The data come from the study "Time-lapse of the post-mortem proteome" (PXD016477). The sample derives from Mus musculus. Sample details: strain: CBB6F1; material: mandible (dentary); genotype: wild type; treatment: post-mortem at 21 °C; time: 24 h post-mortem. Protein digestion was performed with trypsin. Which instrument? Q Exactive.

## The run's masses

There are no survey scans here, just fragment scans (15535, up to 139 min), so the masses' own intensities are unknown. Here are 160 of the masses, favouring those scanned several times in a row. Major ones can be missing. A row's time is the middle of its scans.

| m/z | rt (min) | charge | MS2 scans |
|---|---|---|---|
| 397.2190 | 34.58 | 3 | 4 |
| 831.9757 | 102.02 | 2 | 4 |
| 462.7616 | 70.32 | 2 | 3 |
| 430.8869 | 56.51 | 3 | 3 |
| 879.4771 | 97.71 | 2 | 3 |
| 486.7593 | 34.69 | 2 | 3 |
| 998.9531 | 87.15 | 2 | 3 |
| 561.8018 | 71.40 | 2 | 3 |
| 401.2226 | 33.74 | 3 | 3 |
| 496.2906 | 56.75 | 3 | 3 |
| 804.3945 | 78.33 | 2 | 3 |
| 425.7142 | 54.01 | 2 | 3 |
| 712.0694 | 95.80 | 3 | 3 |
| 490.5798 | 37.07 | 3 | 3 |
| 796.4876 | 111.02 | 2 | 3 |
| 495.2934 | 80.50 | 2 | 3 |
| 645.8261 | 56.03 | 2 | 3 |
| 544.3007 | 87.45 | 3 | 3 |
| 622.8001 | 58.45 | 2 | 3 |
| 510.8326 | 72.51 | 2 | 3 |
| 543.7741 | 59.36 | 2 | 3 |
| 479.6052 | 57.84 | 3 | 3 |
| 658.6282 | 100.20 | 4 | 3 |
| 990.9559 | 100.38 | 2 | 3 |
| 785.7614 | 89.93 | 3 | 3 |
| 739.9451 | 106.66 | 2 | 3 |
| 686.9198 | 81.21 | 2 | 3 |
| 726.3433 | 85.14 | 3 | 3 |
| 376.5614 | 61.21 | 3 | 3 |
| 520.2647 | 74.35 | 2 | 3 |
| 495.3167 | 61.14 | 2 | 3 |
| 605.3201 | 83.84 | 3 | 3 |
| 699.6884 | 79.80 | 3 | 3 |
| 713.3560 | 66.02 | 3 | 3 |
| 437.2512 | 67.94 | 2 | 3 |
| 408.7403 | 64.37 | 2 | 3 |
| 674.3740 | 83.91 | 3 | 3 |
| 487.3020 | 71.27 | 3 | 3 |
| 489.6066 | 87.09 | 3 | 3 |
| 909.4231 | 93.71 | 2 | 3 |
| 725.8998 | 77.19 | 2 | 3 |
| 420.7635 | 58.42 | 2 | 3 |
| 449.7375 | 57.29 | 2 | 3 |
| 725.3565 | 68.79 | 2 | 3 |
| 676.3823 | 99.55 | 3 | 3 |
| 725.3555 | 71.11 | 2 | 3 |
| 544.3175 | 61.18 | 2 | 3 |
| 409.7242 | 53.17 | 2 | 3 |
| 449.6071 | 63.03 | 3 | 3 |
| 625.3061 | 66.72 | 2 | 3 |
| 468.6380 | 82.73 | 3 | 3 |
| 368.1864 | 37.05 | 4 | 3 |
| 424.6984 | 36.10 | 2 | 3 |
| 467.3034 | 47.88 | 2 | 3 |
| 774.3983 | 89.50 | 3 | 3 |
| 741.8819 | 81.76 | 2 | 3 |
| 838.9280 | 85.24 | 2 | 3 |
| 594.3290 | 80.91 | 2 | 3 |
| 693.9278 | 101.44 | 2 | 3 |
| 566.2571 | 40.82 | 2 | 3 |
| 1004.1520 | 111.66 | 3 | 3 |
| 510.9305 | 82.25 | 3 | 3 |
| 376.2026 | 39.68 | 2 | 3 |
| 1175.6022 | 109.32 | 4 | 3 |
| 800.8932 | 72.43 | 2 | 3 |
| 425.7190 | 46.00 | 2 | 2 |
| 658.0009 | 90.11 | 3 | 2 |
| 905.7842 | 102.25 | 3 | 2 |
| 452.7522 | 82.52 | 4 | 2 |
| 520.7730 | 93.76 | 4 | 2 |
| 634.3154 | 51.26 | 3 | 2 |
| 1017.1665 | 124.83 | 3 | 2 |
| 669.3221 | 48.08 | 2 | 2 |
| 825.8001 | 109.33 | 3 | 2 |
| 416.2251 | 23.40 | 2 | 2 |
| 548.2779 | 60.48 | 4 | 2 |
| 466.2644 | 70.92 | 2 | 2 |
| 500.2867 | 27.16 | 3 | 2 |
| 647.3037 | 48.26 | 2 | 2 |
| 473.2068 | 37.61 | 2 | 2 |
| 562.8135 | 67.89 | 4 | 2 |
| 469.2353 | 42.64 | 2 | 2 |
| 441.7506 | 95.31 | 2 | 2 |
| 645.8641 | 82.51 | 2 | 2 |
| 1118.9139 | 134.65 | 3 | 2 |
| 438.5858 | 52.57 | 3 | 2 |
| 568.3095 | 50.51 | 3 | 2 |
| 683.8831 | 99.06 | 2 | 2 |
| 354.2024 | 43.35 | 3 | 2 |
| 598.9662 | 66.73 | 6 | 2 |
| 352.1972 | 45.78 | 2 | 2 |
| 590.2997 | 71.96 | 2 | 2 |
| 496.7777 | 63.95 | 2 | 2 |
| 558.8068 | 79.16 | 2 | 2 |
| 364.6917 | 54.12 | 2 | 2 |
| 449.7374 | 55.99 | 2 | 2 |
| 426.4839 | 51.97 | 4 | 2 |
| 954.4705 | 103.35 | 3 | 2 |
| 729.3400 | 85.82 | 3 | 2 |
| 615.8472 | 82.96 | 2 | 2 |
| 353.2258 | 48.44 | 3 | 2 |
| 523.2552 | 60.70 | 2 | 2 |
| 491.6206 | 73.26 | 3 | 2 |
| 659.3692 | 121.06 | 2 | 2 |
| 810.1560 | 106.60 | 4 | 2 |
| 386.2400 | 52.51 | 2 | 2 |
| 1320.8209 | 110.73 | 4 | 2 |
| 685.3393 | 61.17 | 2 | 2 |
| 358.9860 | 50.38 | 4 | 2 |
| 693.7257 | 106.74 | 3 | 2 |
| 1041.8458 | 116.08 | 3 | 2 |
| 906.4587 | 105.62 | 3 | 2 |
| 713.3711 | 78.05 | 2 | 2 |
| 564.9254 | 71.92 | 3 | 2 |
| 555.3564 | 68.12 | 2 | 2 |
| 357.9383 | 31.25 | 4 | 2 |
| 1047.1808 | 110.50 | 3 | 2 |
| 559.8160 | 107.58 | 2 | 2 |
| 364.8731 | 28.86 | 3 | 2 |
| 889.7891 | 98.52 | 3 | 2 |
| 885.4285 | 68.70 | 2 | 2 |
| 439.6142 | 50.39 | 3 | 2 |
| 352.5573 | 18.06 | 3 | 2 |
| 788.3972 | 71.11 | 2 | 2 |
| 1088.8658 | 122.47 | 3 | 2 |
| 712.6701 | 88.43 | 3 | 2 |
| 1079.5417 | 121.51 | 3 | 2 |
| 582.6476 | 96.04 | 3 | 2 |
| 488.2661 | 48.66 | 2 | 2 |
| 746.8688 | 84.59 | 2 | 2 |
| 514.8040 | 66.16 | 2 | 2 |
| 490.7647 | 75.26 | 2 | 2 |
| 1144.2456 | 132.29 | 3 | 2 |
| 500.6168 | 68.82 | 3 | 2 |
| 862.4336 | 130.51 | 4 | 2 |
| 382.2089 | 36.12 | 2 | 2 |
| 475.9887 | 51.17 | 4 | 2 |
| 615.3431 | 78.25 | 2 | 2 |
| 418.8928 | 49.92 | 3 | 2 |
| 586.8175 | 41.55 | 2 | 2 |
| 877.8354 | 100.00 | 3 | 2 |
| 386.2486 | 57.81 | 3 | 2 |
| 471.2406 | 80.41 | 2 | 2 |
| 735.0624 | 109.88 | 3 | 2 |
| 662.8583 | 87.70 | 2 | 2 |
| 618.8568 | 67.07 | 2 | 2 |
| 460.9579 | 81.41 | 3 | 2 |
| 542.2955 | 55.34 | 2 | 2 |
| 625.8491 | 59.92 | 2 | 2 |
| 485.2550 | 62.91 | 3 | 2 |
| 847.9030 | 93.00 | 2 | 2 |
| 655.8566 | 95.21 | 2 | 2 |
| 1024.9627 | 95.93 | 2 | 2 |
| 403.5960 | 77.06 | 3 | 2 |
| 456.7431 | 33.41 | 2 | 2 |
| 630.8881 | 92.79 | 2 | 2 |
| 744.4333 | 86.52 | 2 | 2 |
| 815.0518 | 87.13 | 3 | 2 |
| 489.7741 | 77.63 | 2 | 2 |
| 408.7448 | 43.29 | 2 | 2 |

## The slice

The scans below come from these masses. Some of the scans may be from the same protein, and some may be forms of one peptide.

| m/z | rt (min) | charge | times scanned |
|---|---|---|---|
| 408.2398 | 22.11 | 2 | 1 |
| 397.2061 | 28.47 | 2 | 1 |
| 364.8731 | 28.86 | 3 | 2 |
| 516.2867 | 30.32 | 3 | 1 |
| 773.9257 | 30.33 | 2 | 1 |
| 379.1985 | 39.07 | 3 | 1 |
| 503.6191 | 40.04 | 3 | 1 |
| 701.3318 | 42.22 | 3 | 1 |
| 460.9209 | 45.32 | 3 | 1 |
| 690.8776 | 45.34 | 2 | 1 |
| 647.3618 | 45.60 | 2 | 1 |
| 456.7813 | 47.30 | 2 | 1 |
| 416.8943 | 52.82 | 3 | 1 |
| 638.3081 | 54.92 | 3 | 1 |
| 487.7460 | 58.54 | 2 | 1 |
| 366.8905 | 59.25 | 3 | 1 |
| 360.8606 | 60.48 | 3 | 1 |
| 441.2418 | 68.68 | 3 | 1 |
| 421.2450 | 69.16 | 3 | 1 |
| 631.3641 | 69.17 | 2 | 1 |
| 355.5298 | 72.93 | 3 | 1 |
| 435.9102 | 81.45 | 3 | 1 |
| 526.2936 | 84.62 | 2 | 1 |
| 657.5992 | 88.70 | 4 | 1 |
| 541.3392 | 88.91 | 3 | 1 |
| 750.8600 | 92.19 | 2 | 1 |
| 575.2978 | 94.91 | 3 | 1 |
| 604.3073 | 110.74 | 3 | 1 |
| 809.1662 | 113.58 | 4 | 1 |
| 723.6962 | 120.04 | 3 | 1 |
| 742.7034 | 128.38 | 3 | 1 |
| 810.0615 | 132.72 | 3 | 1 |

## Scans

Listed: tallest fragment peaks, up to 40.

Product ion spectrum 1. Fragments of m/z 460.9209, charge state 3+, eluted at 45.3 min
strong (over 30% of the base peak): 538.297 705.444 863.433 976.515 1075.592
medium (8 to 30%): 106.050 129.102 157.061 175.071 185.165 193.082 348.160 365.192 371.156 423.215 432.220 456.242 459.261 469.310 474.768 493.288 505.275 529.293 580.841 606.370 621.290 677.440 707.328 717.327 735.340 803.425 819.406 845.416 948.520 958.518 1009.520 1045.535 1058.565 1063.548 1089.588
Possible identities:
1) VLKQVHPDTGISS (confidence 99%)
Source protein: Histone H2B type 1-C/E/G (H2bc4, Q6ZWY9) (or a close relative)
Explained peaks: 106.050 (y1); 175.071 (y2-18); 185.165 (a2); 193.082 (y2); 365.192 (internal-QVH); 371.156 (internal-PDTG); 459.261 (b8(2+)); 469.310 (b4); 493.288 (internal-KQVH); 529.293 (b10-18(2+)); 538.297 (b10(2+)); 705.444 (b6); 1058.565 (b10-17); 1075.592 (b10)

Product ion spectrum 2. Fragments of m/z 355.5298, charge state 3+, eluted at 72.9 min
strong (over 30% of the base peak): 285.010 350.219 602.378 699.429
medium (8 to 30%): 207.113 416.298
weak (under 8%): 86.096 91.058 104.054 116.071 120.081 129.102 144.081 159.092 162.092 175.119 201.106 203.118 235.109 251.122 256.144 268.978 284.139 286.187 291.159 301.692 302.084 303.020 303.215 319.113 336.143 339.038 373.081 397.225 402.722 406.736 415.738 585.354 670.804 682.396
Possible identities:
1) SFMPWIKR (confidence 99%)
Source protein: Cathepsin G (Ctsg, P28293)
Explained peaks: 86.096 (imm. L/I); 104.054 (imm. M); 120.081 (imm. F); 159.092 (imm. W); 175.119 (y1); 207.113 (a2); 235.109 (b2); 256.144 (internal-PW-28); 284.139 (internal-PW); 286.187 (y2-17); 301.692 (y4(2+)); 303.215 (y2); 350.219 (y5(2+)); 397.225 (internal-PWI); 415.738 (y6(2+)); 416.298 (y3); 585.354 (y4-17); 602.378 (y4); 682.396 (y5-17); 699.429 (y5)

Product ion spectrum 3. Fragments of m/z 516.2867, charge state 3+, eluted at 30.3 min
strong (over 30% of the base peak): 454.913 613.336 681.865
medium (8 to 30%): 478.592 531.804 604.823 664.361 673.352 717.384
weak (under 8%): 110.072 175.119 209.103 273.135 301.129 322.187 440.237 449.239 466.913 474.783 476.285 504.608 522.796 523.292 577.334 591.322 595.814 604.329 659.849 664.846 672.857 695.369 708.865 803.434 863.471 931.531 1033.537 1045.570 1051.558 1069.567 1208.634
Possible identities:
1) LAHYNKRSTITSR (confidence 99%)
Source protein: Histone H2B type 1-C/E/G (H2bc4, Q6ZWY9) (or a close relative)
Explained peaks: 110.072 (imm. H); 175.119 (y1); 209.103 (internal-AH); 273.135 (internal-HY-28); 301.129 (internal-HY); 322.187 (b3); 454.913 (y11(3+)); 474.783 (y8(2+)); 476.285 (y4); 478.592 (y12(3+)); 522.796 (y9-18(2+)); 523.292 (y9-17(2+)); 531.804 (y9(2+)); 577.334 (y5); 604.329 (y10-18(2+)); 604.823 (y10-17(2+)); 613.336 (y10(2+)); 664.361 (y6); 672.857 (y11-18(2+)); 673.352 (y11-17(2+)); 681.865 (y11(2+)); 708.865 (y12-17(2+)); 717.384 (y12(2+)); 803.434 (y7-17); 931.531 (y8-17); 1045.570 (y9-17); 1208.634 (y10-17)

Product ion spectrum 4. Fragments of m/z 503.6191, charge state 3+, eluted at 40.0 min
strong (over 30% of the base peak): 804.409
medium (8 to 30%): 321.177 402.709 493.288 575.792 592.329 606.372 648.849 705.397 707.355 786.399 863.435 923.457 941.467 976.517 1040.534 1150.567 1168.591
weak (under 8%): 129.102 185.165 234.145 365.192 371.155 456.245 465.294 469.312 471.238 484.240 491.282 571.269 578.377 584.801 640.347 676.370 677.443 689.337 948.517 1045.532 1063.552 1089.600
Against scan 1, this peptide measures about 128.09 Da heavier. The peaks in common include that scan's b4. Moved by the same mass: scan 1's y1 to 234.145 (y2 here), y2 to 321.177 (y3 here).
Possible identities:
1) VLKQVHPDTGISSK (confidence 99%)
Source protein: Histone H2B type 1-C/E/G (H2bc4, Q6ZWY9) (or a close relative)
Explained peaks: 129.102 (y1-18); 185.165 (a2); 234.145 (y2); 321.177 (y3); 365.192 (internal-QVH); 371.155 (internal-PDTG); 402.709 (y8(2+)); 469.312 (b4); 471.238 (y9(2+)); 484.240 (internal-PDTGI); 491.282 (y5); 493.288 (internal-KQVH); 571.269 (internal-PDTGIS); 575.792 (y11-18(2+)); 584.801 (y11(2+)); 592.329 (y6); 648.849 (y12(2+)); 705.397 (y13(2+)); 707.355 (y7); 786.399 (y8-18); 804.409 (y8); 923.457 (y9-18); 941.467 (y9); 1040.534 (y10); 1168.591 (y11)

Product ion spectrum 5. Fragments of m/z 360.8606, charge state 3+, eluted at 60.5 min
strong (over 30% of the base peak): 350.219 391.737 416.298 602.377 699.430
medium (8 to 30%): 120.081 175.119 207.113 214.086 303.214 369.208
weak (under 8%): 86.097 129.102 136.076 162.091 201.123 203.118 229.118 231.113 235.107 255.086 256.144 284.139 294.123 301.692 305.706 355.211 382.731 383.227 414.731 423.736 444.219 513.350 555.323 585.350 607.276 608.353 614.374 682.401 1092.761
Relative to scan 2, this peptide measures about 15.99 Da heavier. Shared peaks include that scan's b2, y1, y2, y3, y4, y4(2+), y5 and y5(2+). Moved by the same mass, divided by the ion's charge: scan 2's y6(2+) to 423.736.
Possible identities:
1) SFM[+15.9949]PWIKR (confidence 99%)
Source protein: Cathepsin G (Ctsg, P28293)
Explained peaks: 86.097 (imm. L/I); 120.081 (imm. F); 175.119 (y1); 207.113 (a2); 235.107 (b2); 256.144 (internal-PW-28); 284.139 (internal-PW); 301.692 (y4(2+)); 303.214 (y2); 350.219 (y5(2+)); 391.737 (y6-64(2+)); 416.298 (y3); 423.736 (y6(2+)); 585.350 (y4-17); 602.377 (y4); 682.401 (y5-17); 699.430 (y5)

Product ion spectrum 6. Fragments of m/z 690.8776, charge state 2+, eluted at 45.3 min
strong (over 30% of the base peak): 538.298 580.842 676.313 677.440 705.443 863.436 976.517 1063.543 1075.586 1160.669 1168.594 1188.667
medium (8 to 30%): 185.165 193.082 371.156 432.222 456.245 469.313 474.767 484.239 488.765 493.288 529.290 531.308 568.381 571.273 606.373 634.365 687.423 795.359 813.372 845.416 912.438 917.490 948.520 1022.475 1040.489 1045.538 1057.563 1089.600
Same neutral mass as scan 1, in a different charge state and at about the same time. Recurring here: that scan's b4, b6, b10, b10(2+) and y2.
Possible identities:
1) VLKQVHPDTGISS (confidence 99%)
Source protein: Histone H2B type 1-C/E/G (H2bc4, Q6ZWY9) (or a close relative)
Explained peaks: 185.165 (a2); 193.082 (y2); 371.156 (internal-PDTG); 469.313 (b4); 484.239 (internal-PDTGI); 493.288 (internal-KQVH); 529.290 (b10-18(2+)); 538.298 (b10(2+)); 568.381 (b5); 571.273 (internal-PDTGIS); 676.313 (y7); 677.440 (a6); 687.423 (b6-18); 705.443 (b6); 795.359 (y8-18); 813.372 (y8); 912.438 (y9); 1040.489 (y10); 1075.586 (b10); 1160.669 (a11); 1168.594 (y11); 1188.667 (b11)

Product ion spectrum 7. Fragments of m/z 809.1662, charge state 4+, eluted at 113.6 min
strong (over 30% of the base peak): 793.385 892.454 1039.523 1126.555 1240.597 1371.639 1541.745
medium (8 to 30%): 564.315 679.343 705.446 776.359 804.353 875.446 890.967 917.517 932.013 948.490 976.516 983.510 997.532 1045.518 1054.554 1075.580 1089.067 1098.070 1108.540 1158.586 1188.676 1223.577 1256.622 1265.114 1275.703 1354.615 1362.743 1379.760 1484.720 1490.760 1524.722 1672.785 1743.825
Possible identities:
1) VLKQVHPDTGISSKAMGIMNSFVNDIFER (confidence 99%)
Source protein: Histone H2B type 1-C/E/G (H2bc4, Q6ZWY9) (or a close relative)
Explained peaks: 564.315 (y4); 679.343 (y5); 705.446 (b6); 776.359 (y6-17); 793.385 (y6); 892.454 (y7); 917.517 (b8); 932.013 (b18(2+)); 997.532 (b19(2+)); 1039.523 (y8); 1054.554 (b20(2+)); 1089.067 (b21-18(2+)); 1098.070 (b21(2+)); 1108.540 (y20(2+)); 1126.555 (y9); 1188.676 (b11); 1223.577 (y10-17); 1240.597 (y10); 1265.114 (y23(2+)); 1275.703 (b12); 1354.615 (y11-17); 1362.743 (b13); 1371.639 (y11); 1484.720 (y12); 1524.722 (y13-17); 1541.745 (y13); 1672.785 (y14); 1743.825 (y15)

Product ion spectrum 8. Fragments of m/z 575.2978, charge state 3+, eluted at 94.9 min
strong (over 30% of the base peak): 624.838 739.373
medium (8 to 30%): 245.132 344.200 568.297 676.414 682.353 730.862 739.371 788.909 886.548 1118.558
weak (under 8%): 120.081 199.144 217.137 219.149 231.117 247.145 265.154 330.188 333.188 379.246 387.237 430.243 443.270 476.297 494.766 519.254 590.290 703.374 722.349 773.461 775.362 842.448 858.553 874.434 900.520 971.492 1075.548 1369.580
Possible identities:
1) FVNDIFERIAGEASR (confidence 99%)
Source protein: Histone H2B type 1-C/E/G (H2bc4, Q6ZWY9) (or a close relative)
Explained peaks: 120.081 (imm. F); 219.149 (a2); 247.145 (b2); 333.188 (y3); 430.243 (y8(2+)); 494.766 (y9(2+)); 519.254 (y5); 568.297 (y10(2+)); 590.290 (y6); 624.838 (y11(2+)); 682.353 (y12(2+)); 703.374 (y7); 730.862 (y13-17(2+)); 739.373 (y13(2+)); 788.909 (y14(2+)); 842.448 (y8-17); 971.492 (y9-17); 1118.558 (y10-17)

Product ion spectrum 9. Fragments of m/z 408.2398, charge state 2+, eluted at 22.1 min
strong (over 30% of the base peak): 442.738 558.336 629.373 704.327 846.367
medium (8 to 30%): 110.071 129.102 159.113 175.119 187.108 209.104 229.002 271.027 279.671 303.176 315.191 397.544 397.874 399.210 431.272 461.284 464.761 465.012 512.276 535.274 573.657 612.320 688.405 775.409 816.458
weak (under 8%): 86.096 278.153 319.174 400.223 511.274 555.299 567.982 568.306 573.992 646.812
Possible identities:
1) SVAPSKAR (confidence 95%)
Source protein: MICOS complex subunit MIC13 (Micos13, Q8R404)
Explained peaks: 159.113 (a2); 175.119 (y1); 187.108 (b2); 279.671 (y5(2+)); 315.191 (y6(2+)); 461.284 (y4); 558.336 (y5); 629.373 (y6)

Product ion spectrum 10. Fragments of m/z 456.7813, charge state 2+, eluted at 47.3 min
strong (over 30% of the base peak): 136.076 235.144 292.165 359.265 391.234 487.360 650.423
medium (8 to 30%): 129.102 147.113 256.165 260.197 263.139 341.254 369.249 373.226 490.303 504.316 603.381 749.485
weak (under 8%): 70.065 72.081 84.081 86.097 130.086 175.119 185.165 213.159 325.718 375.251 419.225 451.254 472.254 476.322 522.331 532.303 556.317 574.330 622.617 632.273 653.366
Possible identities:
1) YVYKVLK (confidence 99%)
Source protein: Histone H2B type 1-C/E/G (H2bc4, Q6ZWY9) (or a close relative)
Explained peaks: 72.081 (imm. V); 84.081 (imm. K-17); 86.097 (imm. L/I); 129.102 (y1-18); 130.086 (y1-17); 136.076 (imm. Y); 147.113 (y1); 185.165 (internal-VL-28); 213.159 (internal-VL); 235.144 (a2); 260.197 (y2); 263.139 (b2); 292.165 (internal-YK); 325.718 (y5(2+)); 341.254 (y3-18); 359.265 (y3); 375.251 (y6(2+)); 391.234 (internal-VYK); 487.360 (y4); 490.303 (internal-VYKV); 504.316 (internal-YKVL); 650.423 (y5); 653.366 (b5); 749.485 (y6)

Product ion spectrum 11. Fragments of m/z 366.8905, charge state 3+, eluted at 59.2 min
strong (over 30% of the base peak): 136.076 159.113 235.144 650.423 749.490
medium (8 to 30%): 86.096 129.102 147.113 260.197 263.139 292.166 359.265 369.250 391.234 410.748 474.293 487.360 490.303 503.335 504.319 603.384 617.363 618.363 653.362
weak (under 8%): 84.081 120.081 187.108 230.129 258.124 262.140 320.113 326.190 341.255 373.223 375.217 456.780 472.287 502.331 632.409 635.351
Compared with scan 10, the neutral mass is about 186.10 Da heavier. Recurring here: scan 10's y1, y2, y3, y4, y5 and y6.
Possible identities:
1) SVYVYKVLK (confidence 99%)
Source protein: Histone H2B type 1-C/E/G (H2bc4, Q6ZWY9) (or a close relative)
Explained peaks: 84.081 (imm. K-17); 86.096 (imm. L/I); 129.102 (y1-18); 136.076 (imm. Y); 147.113 (y1); 159.113 (a2); 187.108 (b2); 235.144 (internal-VY-28); 260.197 (y2); 263.139 (internal-VY); 292.166 (internal-YK); 341.255 (y3-18); 359.265 (y3); 391.234 (internal-VYK); 456.780 (y7(2+)); 487.360 (y4); 490.303 (internal-VYKV); 504.319 (internal-YKVL); 650.423 (y5); 749.490 (y6)

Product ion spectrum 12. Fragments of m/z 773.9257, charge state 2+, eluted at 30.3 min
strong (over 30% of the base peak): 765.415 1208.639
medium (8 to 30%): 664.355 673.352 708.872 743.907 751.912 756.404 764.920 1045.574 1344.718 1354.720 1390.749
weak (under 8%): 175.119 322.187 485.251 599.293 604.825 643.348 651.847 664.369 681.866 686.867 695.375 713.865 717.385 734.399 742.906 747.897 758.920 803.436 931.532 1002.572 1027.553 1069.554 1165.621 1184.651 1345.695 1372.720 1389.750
The same neutral mass as scan 3, at another charge and at about the same time. Recurring here: scan 3's b3, y1, y6, y11(2+) and y12(2+).
Possible identities:
1) LAHYNKRSTITSR (confidence 99%)
Source protein: Histone H2B type 1-C/E/G (H2bc4, Q6ZWY9) (or a close relative)
Explained peaks: 175.119 (y1); 322.187 (b3); 485.251 (b4); 599.293 (b5); 604.825 (y10-17(2+)); 643.348 (b11(2+)); 664.369 (y6); 673.352 (y11-17(2+)); 681.866 (y11(2+)); 686.867 (b12(2+)); 708.872 (y12-17(2+)); 717.385 (y12(2+)); 764.920 (prec-18(2+)); 765.415 (prec-17(2+)); 803.436 (y7-17); 931.532 (y8-17); 1045.574 (y9-17); 1184.651 (b10); 1208.639 (y10-17); 1344.718 (y11-18); 1345.695 (y11-17); 1354.720 (b12-18); 1372.720 (b12)

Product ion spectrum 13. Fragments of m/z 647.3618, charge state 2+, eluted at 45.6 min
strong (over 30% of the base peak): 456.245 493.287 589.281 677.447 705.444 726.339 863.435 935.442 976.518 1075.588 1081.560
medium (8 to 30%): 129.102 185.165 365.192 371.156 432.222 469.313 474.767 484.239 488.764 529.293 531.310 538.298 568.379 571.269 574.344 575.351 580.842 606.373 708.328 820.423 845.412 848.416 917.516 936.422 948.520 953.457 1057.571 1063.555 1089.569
Relative to scan 6, this peptide measures about 87.03 Da lighter. Shared peaks include scan 6's b4, b5, b6, b10 and b10(2+). Shifted by that mass: that scan's y7 to 589.281 (y6 here), y8 to 726.339 (y7 here), y10 to 953.457 (y9 here), y11 to 1081.560 (y10 here).
Possible identities:
1) VLKQVHPDTGIS (confidence 99%)
Source protein: Histone H2B type 1-C/E/G (H2bc4, Q6ZWY9) (or a close relative)
Explained peaks: 185.165 (a2); 365.192 (internal-QVH); 371.156 (internal-PDTG); 469.313 (b4); 484.239 (internal-PDTGI); 493.287 (internal-KQVH); 529.293 (b10-18(2+)); 538.298 (b10(2+)); 568.379 (b5); 571.269 (y6-18); 589.281 (y6); 677.447 (a6); 705.444 (b6); 708.328 (y7-18); 726.339 (y7); 917.516 (b8); 953.457 (y9); 1057.571 (b10-18); 1063.555 (y10-18); 1075.588 (b10); 1081.560 (y10)

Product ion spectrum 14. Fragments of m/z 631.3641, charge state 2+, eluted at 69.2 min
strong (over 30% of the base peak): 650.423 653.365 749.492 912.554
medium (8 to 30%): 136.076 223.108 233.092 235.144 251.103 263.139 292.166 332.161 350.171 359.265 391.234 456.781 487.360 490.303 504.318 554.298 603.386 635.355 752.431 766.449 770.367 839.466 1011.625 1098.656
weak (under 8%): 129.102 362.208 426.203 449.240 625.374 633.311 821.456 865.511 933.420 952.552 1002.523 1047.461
Relative to scan 11, this peptide measures about 163.06 Da heavier. Recurring here: scan 11's y3, y4, y5, y6 and y7(2+). Moved by the same mass: scan 11's b2 to 350.171 (b3 here).
Possible identities:
1) YSVYVYKVLK (confidence 99%)
Source protein: Histone H2B type 1-C/E/G (H2bc4, Q6ZWY9) (or a close relative)
Explained peaks: 129.102 (y1-18); 136.076 (imm. Y); 223.108 (a2); 233.092 (b2-18); 235.144 (internal-VY-28); 251.103 (b2); 263.139 (internal-VY); 292.166 (internal-YK); 332.161 (b3-18); 350.171 (b3); 359.265 (y3); 362.208 (internal-VYV); 391.234 (internal-VYK); 426.203 (internal-YVY); 449.240 (internal-SVYV); 456.781 (y7(2+)); 487.360 (y4); 490.303 (internal-VYKV); 504.318 (internal-YKVL); 554.298 (internal-YVYK); 650.423 (y5); 749.492 (y6); 912.554 (y7); 1002.523 (b8); 1011.625 (y8); 1098.656 (y9)

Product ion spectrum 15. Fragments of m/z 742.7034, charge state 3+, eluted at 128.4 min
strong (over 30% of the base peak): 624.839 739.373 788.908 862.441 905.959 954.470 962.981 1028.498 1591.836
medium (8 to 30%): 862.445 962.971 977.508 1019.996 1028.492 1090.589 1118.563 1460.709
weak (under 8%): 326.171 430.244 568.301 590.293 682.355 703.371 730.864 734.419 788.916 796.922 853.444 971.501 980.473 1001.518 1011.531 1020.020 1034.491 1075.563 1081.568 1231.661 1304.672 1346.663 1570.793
Compared with scan 8, the neutral mass is about 502.22 Da heavier. Shared peaks include that scan's y6, y7, y8(2+), y10(2+), y11(2+), y12(2+), y13(2+) and y14(2+).
Possible identities:
1) GIMNSFVNDIFERIAGEASR (confidence 99%)
Source protein: Histone H2B type 1-C/E/G (H2bc4, Q6ZWY9) (or a close relative)
Explained peaks: 430.244 (y8(2+)); 568.301 (y10(2+)); 590.293 (y6); 624.839 (y11(2+)); 682.355 (y12(2+)); 703.371 (y7); 730.864 (y13-17(2+)); 739.373 (y13(2+)); 788.908 (y14(2+)); 853.444 (y15-18(2+)); 862.441 (y15(2+)); 905.959 (y16(2+)); 954.470 (y17-17(2+)); 962.981 (y17(2+)); 971.501 (y9-17); 1019.996 (y18-17(2+)); 1028.498 (y18(2+)); 1118.563 (y10-17); 1231.661 (y11-17); 1346.663 (y12-17); 1460.709 (y13-17)

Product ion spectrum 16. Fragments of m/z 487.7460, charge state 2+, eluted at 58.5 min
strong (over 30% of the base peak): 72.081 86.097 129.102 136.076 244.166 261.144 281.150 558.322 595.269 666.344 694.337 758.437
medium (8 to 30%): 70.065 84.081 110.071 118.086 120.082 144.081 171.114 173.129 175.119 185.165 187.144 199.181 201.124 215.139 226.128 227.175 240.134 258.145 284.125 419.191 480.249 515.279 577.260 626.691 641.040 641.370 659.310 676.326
Possible identities:
1) KESYSVYV (confidence 98%)
Source protein: Histone H2B type 1-C/E/G (H2bc4, Q6ZWY9) (or a close relative)
Explained peaks: 72.081 (imm. V); 84.081 (imm. K-17); 118.086 (y1); 136.076 (imm. Y); 240.134 (b2-18); 258.145 (b2); 281.150 (y2); 577.260 (b5-18); 595.269 (b5); 666.344 (a6); 676.326 (b6-18); 694.337 (b6)

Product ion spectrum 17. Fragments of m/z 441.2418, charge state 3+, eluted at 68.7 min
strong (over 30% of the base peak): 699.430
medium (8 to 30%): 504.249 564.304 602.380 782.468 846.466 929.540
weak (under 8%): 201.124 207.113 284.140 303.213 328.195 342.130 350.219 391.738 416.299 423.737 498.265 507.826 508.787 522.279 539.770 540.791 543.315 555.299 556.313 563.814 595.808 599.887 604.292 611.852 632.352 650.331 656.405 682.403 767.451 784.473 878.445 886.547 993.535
Compared with scan 5, the neutral mass is about 241.14 Da heavier. Recurring here: scan 5's y2, y3, y4, y5, y5(2+) and y6(2+).
Possible identities:
1) IQSFM[+15.9949]PWIKR (confidence 99%)
Source protein: Cathepsin G (Ctsg, P28293)
Explained peaks: 284.140 (internal-PW); 303.213 (y2); 350.219 (y5(2+)); 391.738 (y6-64(2+)); 416.299 (y3); 423.737 (y6(2+)); 508.787 (y8-64(2+)); 540.791 (y8(2+)); 595.808 (y9-18(2+)); 602.380 (y4); 682.403 (y5-17); 699.430 (y5); 782.468 (y6-64); 846.466 (y6); 929.540 (y7-64); 993.535 (y7)

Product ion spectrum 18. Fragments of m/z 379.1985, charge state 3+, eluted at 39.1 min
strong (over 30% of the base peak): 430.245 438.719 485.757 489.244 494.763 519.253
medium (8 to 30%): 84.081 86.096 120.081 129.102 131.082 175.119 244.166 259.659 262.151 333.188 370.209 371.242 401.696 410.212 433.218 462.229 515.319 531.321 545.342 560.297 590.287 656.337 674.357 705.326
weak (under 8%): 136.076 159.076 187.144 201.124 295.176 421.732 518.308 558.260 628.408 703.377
Relative to scan 8, this peptide measures about 588.30 Da lighter. Shared peaks include scan 8's y3, y5, y6, y7, y8(2+) and y9(2+).
Possible identities:
1) FERIAGEASR (confidence 99%)
Source protein: Histone H2B type 1-C/E/G (H2bc4, Q6ZWY9) (or a close relative)
Explained peaks: 86.096 (imm. L/I); 120.081 (imm. F); 131.082 (internal-AS-28); 159.076 (internal-AS); 175.119 (y1); 262.151 (y2); 333.188 (y3); 421.732 (y8-17(2+)); 430.245 (y8(2+)); 433.218 (b3); 462.229 (y4); 485.757 (y9-18(2+)); 494.763 (y9(2+)); 519.253 (y5); 590.287 (y6); 674.357 (b6); 703.377 (y7)

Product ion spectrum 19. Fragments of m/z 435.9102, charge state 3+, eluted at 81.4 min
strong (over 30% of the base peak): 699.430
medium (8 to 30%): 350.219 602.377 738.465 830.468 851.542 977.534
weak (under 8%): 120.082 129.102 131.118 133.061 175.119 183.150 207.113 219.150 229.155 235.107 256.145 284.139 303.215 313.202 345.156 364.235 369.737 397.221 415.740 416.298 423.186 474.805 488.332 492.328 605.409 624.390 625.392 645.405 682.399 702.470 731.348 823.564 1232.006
Against scan 17, this peptide measures about 15.99 Da lighter. The peaks in common include that scan's y2, y3, y4, y5 and y5(2+). Moved by the same mass, divided by the ion's charge: that scan's y6 to 830.468, y6(2+) to 415.740, y7 to 977.534.
Possible identities:
1) IQSFMPWIKR (confidence 99%)
Source protein: Cathepsin G (Ctsg, P28293)
Explained peaks: 120.082 (imm. F); 175.119 (y1); 207.113 (internal-SF-28); 235.107 (internal-SF); 256.145 (internal-PW-28); 284.139 (internal-PW); 303.215 (y2); 350.219 (y5(2+)); 397.221 (internal-PWI); 415.740 (y6(2+)); 416.298 (y3); 602.377 (y4); 682.399 (y5-17); 699.430 (y5); 830.468 (y6); 977.534 (y7)

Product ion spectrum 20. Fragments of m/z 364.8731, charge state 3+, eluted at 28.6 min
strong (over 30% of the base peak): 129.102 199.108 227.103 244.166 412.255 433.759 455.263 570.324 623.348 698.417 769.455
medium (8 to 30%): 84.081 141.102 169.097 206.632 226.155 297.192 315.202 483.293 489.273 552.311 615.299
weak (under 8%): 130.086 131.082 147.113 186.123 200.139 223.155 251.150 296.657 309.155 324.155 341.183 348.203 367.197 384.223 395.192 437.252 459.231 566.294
Possible identities:
1) PEPAKSAPAPK (confidence 99%)
Source protein: Histone H2B type 1-C/E/G (H2bc4, Q6ZWY9) (or a close relative)
Explained peaks: 84.081 (imm. K-17); 129.102 (y1-18); 130.086 (y1-17); 141.102 (internal-PA-28); 147.113 (y1); 169.097 (internal-PA); 199.108 (a2); 200.139 (internal-AK); 206.632 (y4(2+)); 226.155 (y2-18); 227.103 (b2); 244.166 (y2); 296.657 (b6-18(2+)); 297.192 (y3-18); 315.202 (y3); 324.155 (b3); 341.183 (b7(2+)); 367.197 (a4); 384.223 (internal-PAKS); 395.192 (b4); 412.255 (y4); 433.759 (y9(2+)); 455.263 (internal-PAKSA); 483.293 (y5); 489.273 (y10-18(2+)); 552.311 (y6-18); 570.324 (y6); 698.417 (y7); 769.455 (y8)

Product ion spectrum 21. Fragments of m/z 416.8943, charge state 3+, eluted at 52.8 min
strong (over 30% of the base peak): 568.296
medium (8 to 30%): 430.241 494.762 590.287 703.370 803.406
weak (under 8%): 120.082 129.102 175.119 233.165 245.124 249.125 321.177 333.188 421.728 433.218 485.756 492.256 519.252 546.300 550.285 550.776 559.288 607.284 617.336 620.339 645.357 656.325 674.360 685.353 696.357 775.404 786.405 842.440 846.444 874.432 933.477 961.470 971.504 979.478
Compared with scan 18, the neutral mass is about 113.09 Da heavier. The peaks in common include that scan's y1, y3, y5, y6, y7, y8(2+) and y9(2+). Shifted by that mass: scan 18's b3 to 546.300 (b4 here).
Possible identities:
1) IFERIAGEASR (confidence 99%)
Source protein: Histone H2B type 1-C/E/G (H2bc4, Q6ZWY9) (or a close relative)
Explained peaks: 120.082 (imm. F); 175.119 (y1); 233.165 (a2); 245.124 (y2-17); 333.188 (y3); 421.728 (y8-17(2+)); 430.241 (y8(2+)); 433.218 (internal-FER); 485.756 (b9-17(2+)); 494.762 (y9(2+)); 519.252 (y5); 546.300 (b4); 559.288 (y10-18(2+)); 568.296 (y10(2+)); 590.287 (y6); 703.370 (y7); 842.440 (y8-17)

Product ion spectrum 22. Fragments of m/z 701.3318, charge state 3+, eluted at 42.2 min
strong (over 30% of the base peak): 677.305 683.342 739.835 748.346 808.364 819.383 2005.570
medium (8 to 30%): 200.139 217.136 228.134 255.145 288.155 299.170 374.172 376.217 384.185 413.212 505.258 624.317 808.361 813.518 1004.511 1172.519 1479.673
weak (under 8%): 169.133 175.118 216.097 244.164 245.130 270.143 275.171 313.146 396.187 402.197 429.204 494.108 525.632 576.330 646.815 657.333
Possible identities:
1) LMELHGEGGSSGKAAGDETGAK (confidence 99%)
Source protein: Small ribosomal subunit protein eS1 (Rps3a, P97351)
Explained peaks: 200.139 (y2-18); 217.136 (a2); 245.130 (b2); 275.171 (y3); 374.172 (b3); 376.217 (y4); 505.258 (y5); 624.317 (b5); 677.305 (y7); 739.835 (y17(2+)); 748.346 (y8); 808.364 (y18(2+)); 819.383 (y9)

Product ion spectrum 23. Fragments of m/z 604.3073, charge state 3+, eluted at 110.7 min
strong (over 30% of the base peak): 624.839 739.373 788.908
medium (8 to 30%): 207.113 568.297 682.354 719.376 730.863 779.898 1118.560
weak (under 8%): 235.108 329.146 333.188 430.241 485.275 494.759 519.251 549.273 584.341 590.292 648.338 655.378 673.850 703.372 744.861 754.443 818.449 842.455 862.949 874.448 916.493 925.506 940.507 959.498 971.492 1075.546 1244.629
Against scan 8, the neutral mass is about 87.03 Da heavier. The peaks in common include scan 8's y7, y8(2+), y9(2+), y10(2+), y11(2+), y12(2+), y13(2+) and y14(2+).
Possible identities:
1) SFVNDIFERIAGEASR (confidence 99%)
Source protein: Histone H2B type 1-C/E/G (H2bc4, Q6ZWY9) (or a close relative)
Explained peaks: 207.113 (a2); 235.108 (b2); 329.146 (internal-VND); 333.188 (y3); 430.241 (y8(2+)); 494.759 (y9(2+)); 519.251 (y5); 568.297 (y10(2+)); 590.292 (y6); 624.839 (y11(2+)); 682.354 (y12(2+)); 703.372 (y7); 730.863 (b13-18(2+)); 739.373 (y13(2+)); 779.898 (y14-18(2+)); 788.908 (y14(2+)); 842.455 (y8-17); 971.492 (y9-17); 1118.560 (y10-17)

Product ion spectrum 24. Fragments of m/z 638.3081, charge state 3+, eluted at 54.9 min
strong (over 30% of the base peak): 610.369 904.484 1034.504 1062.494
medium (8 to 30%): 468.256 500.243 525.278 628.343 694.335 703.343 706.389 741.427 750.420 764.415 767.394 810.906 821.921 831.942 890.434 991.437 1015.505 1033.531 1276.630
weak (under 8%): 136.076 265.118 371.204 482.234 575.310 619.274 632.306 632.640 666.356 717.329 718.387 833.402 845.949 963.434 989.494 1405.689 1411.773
Possible identities:
1) EYSKEGWEYLKEHSK (confidence 99%)
Source protein: MICOS complex subunit MIC13 (Micos13, Q8R404)
Explained peaks: 136.076 (imm. Y); 265.118 (a2); 371.204 (y3); 482.234 (y4-18); 500.243 (y4); 619.274 (b5-18); 628.343 (y5); 632.306 (prec-18(3+)); 632.640 (prec-17(3+)); 694.335 (y11-18(2+)); 703.343 (y11(2+)); 741.427 (y6); 767.394 (y12(2+)); 810.906 (y13(2+)); 904.484 (y7); 1033.531 (y8); 1276.630 (y10); 1405.689 (y11)

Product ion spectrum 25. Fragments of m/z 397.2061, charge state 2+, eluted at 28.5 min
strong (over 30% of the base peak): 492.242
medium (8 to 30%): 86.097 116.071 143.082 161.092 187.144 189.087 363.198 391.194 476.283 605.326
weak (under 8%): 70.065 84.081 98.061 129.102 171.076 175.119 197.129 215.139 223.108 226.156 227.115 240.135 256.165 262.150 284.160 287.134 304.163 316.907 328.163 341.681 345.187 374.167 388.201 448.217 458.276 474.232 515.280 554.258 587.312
Possible identities:
1) STITSRE (confidence 98%)
Source protein: Histone H2B type 1-C/E/G (H2bc4, Q6ZWY9) (or a close relative)
Explained peaks: 86.097 (imm. L/I); 161.092 (a2); 171.076 (b2-18); 187.144 (internal-TI-28); 189.087 (b2); 197.129 (internal-TI-18); 215.139 (internal-TI); 284.160 (b3-18); 287.134 (y2-17); 304.163 (y2); 345.187 (internal-TSR); 374.167 (y3-17); 388.201 (prec-18(2+)); 391.194 (y3); 458.276 (internal-ITSR); 474.232 (y4-18); 492.242 (y4); 587.312 (y5-18); 605.326 (y5)

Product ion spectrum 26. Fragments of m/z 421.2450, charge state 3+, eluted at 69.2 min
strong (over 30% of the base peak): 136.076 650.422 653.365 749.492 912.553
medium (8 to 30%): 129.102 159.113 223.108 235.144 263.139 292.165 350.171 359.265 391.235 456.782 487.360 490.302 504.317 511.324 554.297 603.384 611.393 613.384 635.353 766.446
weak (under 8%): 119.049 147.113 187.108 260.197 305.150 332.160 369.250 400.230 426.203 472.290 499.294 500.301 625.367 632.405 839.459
Same neutral mass as scan 14, in a different charge state and at about the same time. The peaks in common include that scan's b3, y3, y4, y5, y6, y7 and y7(2+).
Possible identities:
1) YSVYVYKVLK (confidence 99%)
Source protein: Histone H2B type 1-C/E/G (H2bc4, Q6ZWY9) (or a close relative)
Explained peaks: 129.102 (y1-18); 136.076 (imm. Y); 147.113 (y1); 159.113 (internal-SV-28); 187.108 (internal-SV); 223.108 (a2); 235.144 (internal-VY-28); 260.197 (y2); 263.139 (internal-VY); 292.165 (internal-YK); 332.160 (b3-18); 350.171 (b3); 359.265 (y3); 391.235 (internal-VYK); 426.203 (internal-YVY); 456.782 (y7(2+)); 487.360 (y4); 490.302 (internal-VYKV); 504.317 (internal-YKVL); 554.297 (internal-YVYK); 650.422 (y5); 749.492 (y6); 912.553 (y7)

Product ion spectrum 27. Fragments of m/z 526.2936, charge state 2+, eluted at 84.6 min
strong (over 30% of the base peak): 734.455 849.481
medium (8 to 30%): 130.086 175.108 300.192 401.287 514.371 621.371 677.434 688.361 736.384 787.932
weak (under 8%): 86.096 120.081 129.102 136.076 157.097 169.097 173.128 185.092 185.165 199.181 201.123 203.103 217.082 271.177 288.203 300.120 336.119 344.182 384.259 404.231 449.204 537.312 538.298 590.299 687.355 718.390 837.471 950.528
Possible identities:
1) TTDGYLLRL (confidence 99%)
Source protein: Small ribosomal subunit protein eS1 (Rps3a, P97351)
Explained peaks: 86.096 (imm. L/I); 136.076 (imm. Y); 175.108 (a2); 185.092 (b2-18); 203.103 (b2); 217.082 (internal-TD); 271.177 (y2-17); 288.203 (y2); 300.120 (b3-18); 336.119 (internal-DGY); 384.259 (y3-17); 401.287 (y3); 449.204 (internal-DGYL); 514.371 (y4); 677.434 (y5); 734.455 (y6); 849.481 (y7); 950.528 (y8)

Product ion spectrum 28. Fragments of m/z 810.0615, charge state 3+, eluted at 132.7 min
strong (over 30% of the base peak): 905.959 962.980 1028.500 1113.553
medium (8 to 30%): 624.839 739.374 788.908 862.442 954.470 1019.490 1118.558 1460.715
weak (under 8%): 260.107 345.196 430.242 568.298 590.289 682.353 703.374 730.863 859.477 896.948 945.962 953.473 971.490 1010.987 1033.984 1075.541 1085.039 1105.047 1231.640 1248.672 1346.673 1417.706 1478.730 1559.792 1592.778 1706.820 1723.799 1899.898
Relative to scan 15, this peptide measures about 202.07 Da heavier. Shared peaks include scan 15's y11(2+), y12(2+), y13(2+), y14(2+), y15(2+), y16(2+), y17(2+) and y18(2+).
Possible identities:
1) AMGIMNSFVNDIFERIAGEASR (confidence 99%)
Source protein: Histone H2B type 1-C/E/G (H2bc4, Q6ZWY9) (or a close relative)
Explained peaks: 260.107 (b3); 430.242 (y8(2+)); 568.298 (y10(2+)); 590.289 (y6); 624.839 (y11(2+)); 682.353 (y12(2+)); 703.374 (y7); 730.863 (y13-17(2+)); 739.374 (y13(2+)); 788.908 (y14(2+)); 859.477 (y8); 862.442 (y15(2+)); 896.948 (y16-18(2+)); 905.959 (y16(2+)); 954.470 (y17-17(2+)); 962.980 (y17(2+)); 971.490 (y9-17); 1019.490 (y18-18(2+)); 1028.500 (y18(2+)); 1085.039 (y19(2+)); 1105.047 (y20-17(2+)); 1113.553 (y20(2+)); 1118.558 (y10-17); 1231.640 (y11-17); 1248.672 (y11); 1346.673 (y12-17); 1460.715 (y13-17); 1559.792 (y14-17)

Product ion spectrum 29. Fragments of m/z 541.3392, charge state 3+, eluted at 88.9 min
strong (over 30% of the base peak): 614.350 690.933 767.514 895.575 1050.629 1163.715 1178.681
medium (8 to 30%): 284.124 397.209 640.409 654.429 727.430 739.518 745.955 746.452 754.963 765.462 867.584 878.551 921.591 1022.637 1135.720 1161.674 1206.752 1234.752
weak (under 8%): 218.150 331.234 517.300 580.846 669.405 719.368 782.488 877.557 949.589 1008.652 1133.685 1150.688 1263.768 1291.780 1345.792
Possible identities:
1) IQTAVRLLLPGELAK (confidence 99%)
Source protein: Histone H2B type 1-C/E/G (H2bc4, Q6ZWY9) (or a close relative)
Explained peaks: 218.150 (y2); 284.124 (internal-PGE); 331.234 (y3); 397.209 (b4-17); 517.300 (y5); 614.350 (y6); 640.409 (y12(2+)); 669.405 (b6); 690.933 (y13(2+)); 727.430 (y7); 745.955 (y14-18(2+)); 746.452 (y14-17(2+)); 754.963 (y14(2+)); 765.462 (b7-17); 782.488 (b7); 867.584 (a8); 877.557 (b8-18); 878.551 (b8-17); 895.575 (b8); 1008.652 (b9); 1291.780 (b12)

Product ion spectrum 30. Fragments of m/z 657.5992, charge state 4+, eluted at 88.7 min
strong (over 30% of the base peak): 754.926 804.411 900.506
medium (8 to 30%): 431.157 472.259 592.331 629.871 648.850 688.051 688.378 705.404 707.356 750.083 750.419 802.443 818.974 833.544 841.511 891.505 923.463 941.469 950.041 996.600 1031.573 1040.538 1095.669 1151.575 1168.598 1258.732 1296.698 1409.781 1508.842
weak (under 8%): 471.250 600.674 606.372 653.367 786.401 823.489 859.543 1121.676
Compared with scan 4, the neutral mass is about 1118.53 Da heavier. The peaks in common include scan 4's y6, y7, y8, y9, y10, y11 and y12(2+).
Possible identities:
1) ESYSVYVYKVLKQVHPDTGISSK (confidence 99%)
Source protein: Histone H2B type 1-C/E/G (H2bc4, Q6ZWY9) (or a close relative)
Explained peaks: 592.331 (y6); 600.674 (y16(3+)); 648.850 (y12(2+)); 688.051 (y18(3+)); 707.356 (y7); 750.083 (y20(3+)); 750.419 (y20(3+)+i); 754.926 (y14(2+)); 786.401 (y8-18); 804.411 (y8); 818.974 (y15(2+)); 891.505 (y16-18(2+)); 900.506 (y16(2+)); 923.463 (y9-18); 941.469 (y9); 950.041 (y17(2+)); 1031.573 (y18(2+)); 1040.538 (y10); 1151.575 (y11-17); 1168.598 (y11); 1296.698 (y12); 1409.781 (y13); 1508.842 (y14)

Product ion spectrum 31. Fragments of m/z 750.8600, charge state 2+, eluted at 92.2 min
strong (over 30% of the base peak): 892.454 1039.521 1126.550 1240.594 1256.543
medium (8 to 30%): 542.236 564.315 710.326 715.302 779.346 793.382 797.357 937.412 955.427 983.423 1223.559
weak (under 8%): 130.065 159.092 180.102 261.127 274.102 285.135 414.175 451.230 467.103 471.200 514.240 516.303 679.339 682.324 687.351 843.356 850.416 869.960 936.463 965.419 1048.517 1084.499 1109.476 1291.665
Against scan 7, this peptide measures about 1732.93 Da lighter. Shared peaks include scan 7's y4, y5, y6, y7, y8, y9 and y10.
Possible identities:
1) IM[+15.9949]NSFVNDIFER (confidence 99%)
Source protein: Histone H2B type 1-C/E/G (H2bc4, Q6ZWY9) (or a close relative)
Explained peaks: 261.127 (b2); 451.230 (y3); 564.315 (y4); 679.339 (y5); 793.382 (y6); 892.454 (y7); 937.412 (b8); 1039.521 (y8); 1126.550 (y9); 1223.559 (y10-17); 1240.594 (y10)

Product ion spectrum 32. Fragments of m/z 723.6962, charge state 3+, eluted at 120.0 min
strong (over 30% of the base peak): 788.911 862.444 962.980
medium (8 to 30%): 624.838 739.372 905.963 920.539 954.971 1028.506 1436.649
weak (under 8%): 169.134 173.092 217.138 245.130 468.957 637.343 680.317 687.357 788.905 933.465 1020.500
Compared with scan 15, the neutral mass is about 57.02 Da lighter. Recurring here: scan 15's y11(2+), y13(2+), y14(2+), y15(2+), y16(2+), y17(2+) and y18(2+).
Possible identities:
1) IMNSFVNDIFERIAGEASR (confidence 90%)
Source protein: Histone H2B type 1-C/E/G (H2bc4, Q6ZWY9) (or a close relative)
Explained peaks: 217.138 (a2); 245.130 (b2); 624.838 (y11(2+)); 739.372 (y13(2+)); 788.905 (y14(2+)); 862.444 (y15(2+)); 905.963 (y16(2+)); 962.980 (y17(2+)); 1028.506 (y18(2+))

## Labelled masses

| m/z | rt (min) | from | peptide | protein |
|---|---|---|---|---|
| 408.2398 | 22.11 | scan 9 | SVAPSKAR | Micos13 |
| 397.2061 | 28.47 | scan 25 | STITSRE | H2bc4 (or a close relative) |
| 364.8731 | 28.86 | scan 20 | PEPAKSAPAPK | H2bc4 (or a close relative) |
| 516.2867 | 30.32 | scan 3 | LAHYNKRSTITSR | H2bc4 (or a close relative) |
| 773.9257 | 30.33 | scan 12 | LAHYNKRSTITSR | H2bc4 (or a close relative) |
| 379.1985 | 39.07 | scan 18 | FERIAGEASR | H2bc4 (or a close relative) |
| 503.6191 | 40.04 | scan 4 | VLKQVHPDTGISSK | H2bc4 (or a close relative) |
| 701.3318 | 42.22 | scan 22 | LMELHGEGGSSGKAAGDETGAK | Rps3a |
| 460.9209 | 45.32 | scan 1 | VLKQVHPDTGISS | H2bc4 (or a close relative) |
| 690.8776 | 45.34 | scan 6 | VLKQVHPDTGISS | H2bc4 (or a close relative) |
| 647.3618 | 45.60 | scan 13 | VLKQVHPDTGIS | H2bc4 (or a close relative) |
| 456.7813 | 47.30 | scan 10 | YVYKVLK | H2bc4 (or a close relative) |
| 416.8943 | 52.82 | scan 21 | IFERIAGEASR | H2bc4 (or a close relative) |
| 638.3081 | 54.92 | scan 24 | EYSKEGWEYLKEHSK | Micos13 |
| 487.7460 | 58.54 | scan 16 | KESYSVYV | H2bc4 (or a close relative) |
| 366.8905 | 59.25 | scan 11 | SVYVYKVLK | H2bc4 (or a close relative) |
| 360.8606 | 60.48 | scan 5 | SFM[+15.9949]PWIKR | Ctsg |
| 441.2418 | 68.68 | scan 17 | IQSFM[+15.9949]PWIKR | Ctsg |
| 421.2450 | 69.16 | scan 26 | YSVYVYKVLK | H2bc4 (or a close relative) |
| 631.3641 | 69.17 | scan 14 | YSVYVYKVLK | H2bc4 (or a close relative) |
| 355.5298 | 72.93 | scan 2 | SFMPWIKR | Ctsg |
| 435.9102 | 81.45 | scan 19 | IQSFMPWIKR | Ctsg |
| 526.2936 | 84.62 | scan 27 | TTDGYLLRL | Rps3a |
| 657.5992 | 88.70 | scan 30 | ESYSVYVYKVLKQVHPDTGISSK | H2bc4 (or a close relative) |
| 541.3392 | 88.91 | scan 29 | IQTAVRLLLPGELAK | H2bc4 (or a close relative) |
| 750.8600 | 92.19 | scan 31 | IM[+15.9949]NSFVNDIFER | H2bc4 (or a close relative) |
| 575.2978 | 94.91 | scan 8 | FVNDIFERIAGEASR | H2bc4 (or a close relative) |
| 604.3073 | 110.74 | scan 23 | SFVNDIFERIAGEASR | H2bc4 (or a close relative) |
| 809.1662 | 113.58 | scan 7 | VLKQVHPDTGISSKAMGIMNSFVNDIFER | H2bc4 (or a close relative) |
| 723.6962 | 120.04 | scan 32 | IMNSFVNDIFERIAGEASR | H2bc4 (or a close relative) |
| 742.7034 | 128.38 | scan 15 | GIMNSFVNDIFERIAGEASR | H2bc4 (or a close relative) |
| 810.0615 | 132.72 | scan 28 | AMGIMNSFVNDIFERIAGEASR | H2bc4 (or a close relative) |

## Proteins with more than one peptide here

- Scans 1, 3, 4, 6, 7, 8, 10, 11, 12, 13, 14, 15, 16, 18, 20, 21, 23, 25, 26, 28, 29, 30, 31 and 32: 21 peptides of Histone H2B type 1-C/E/G (H2bc4, Q6ZWY9). These scans cover residues 2-12 and 35-109 of its 126 residues. Each could also come from a close relative.
- Scans 2, 5, 17 and 19: 2 peptides of Cathepsin G (Ctsg, P28293). These scans cover residues 231-240 of its 261 residues.
- Scans 9 and 24: 2 peptides of MICOS complex subunit MIC13 (Micos13, Q8R404). These scans cover residues 97-119 of its 119 residues.
- Scans 22 and 27: 2 peptides of Small ribosomal subunit protein eS1 (Rps3a, P97351). These scans cover residues 129-137 and 228-249 of its 264 residues.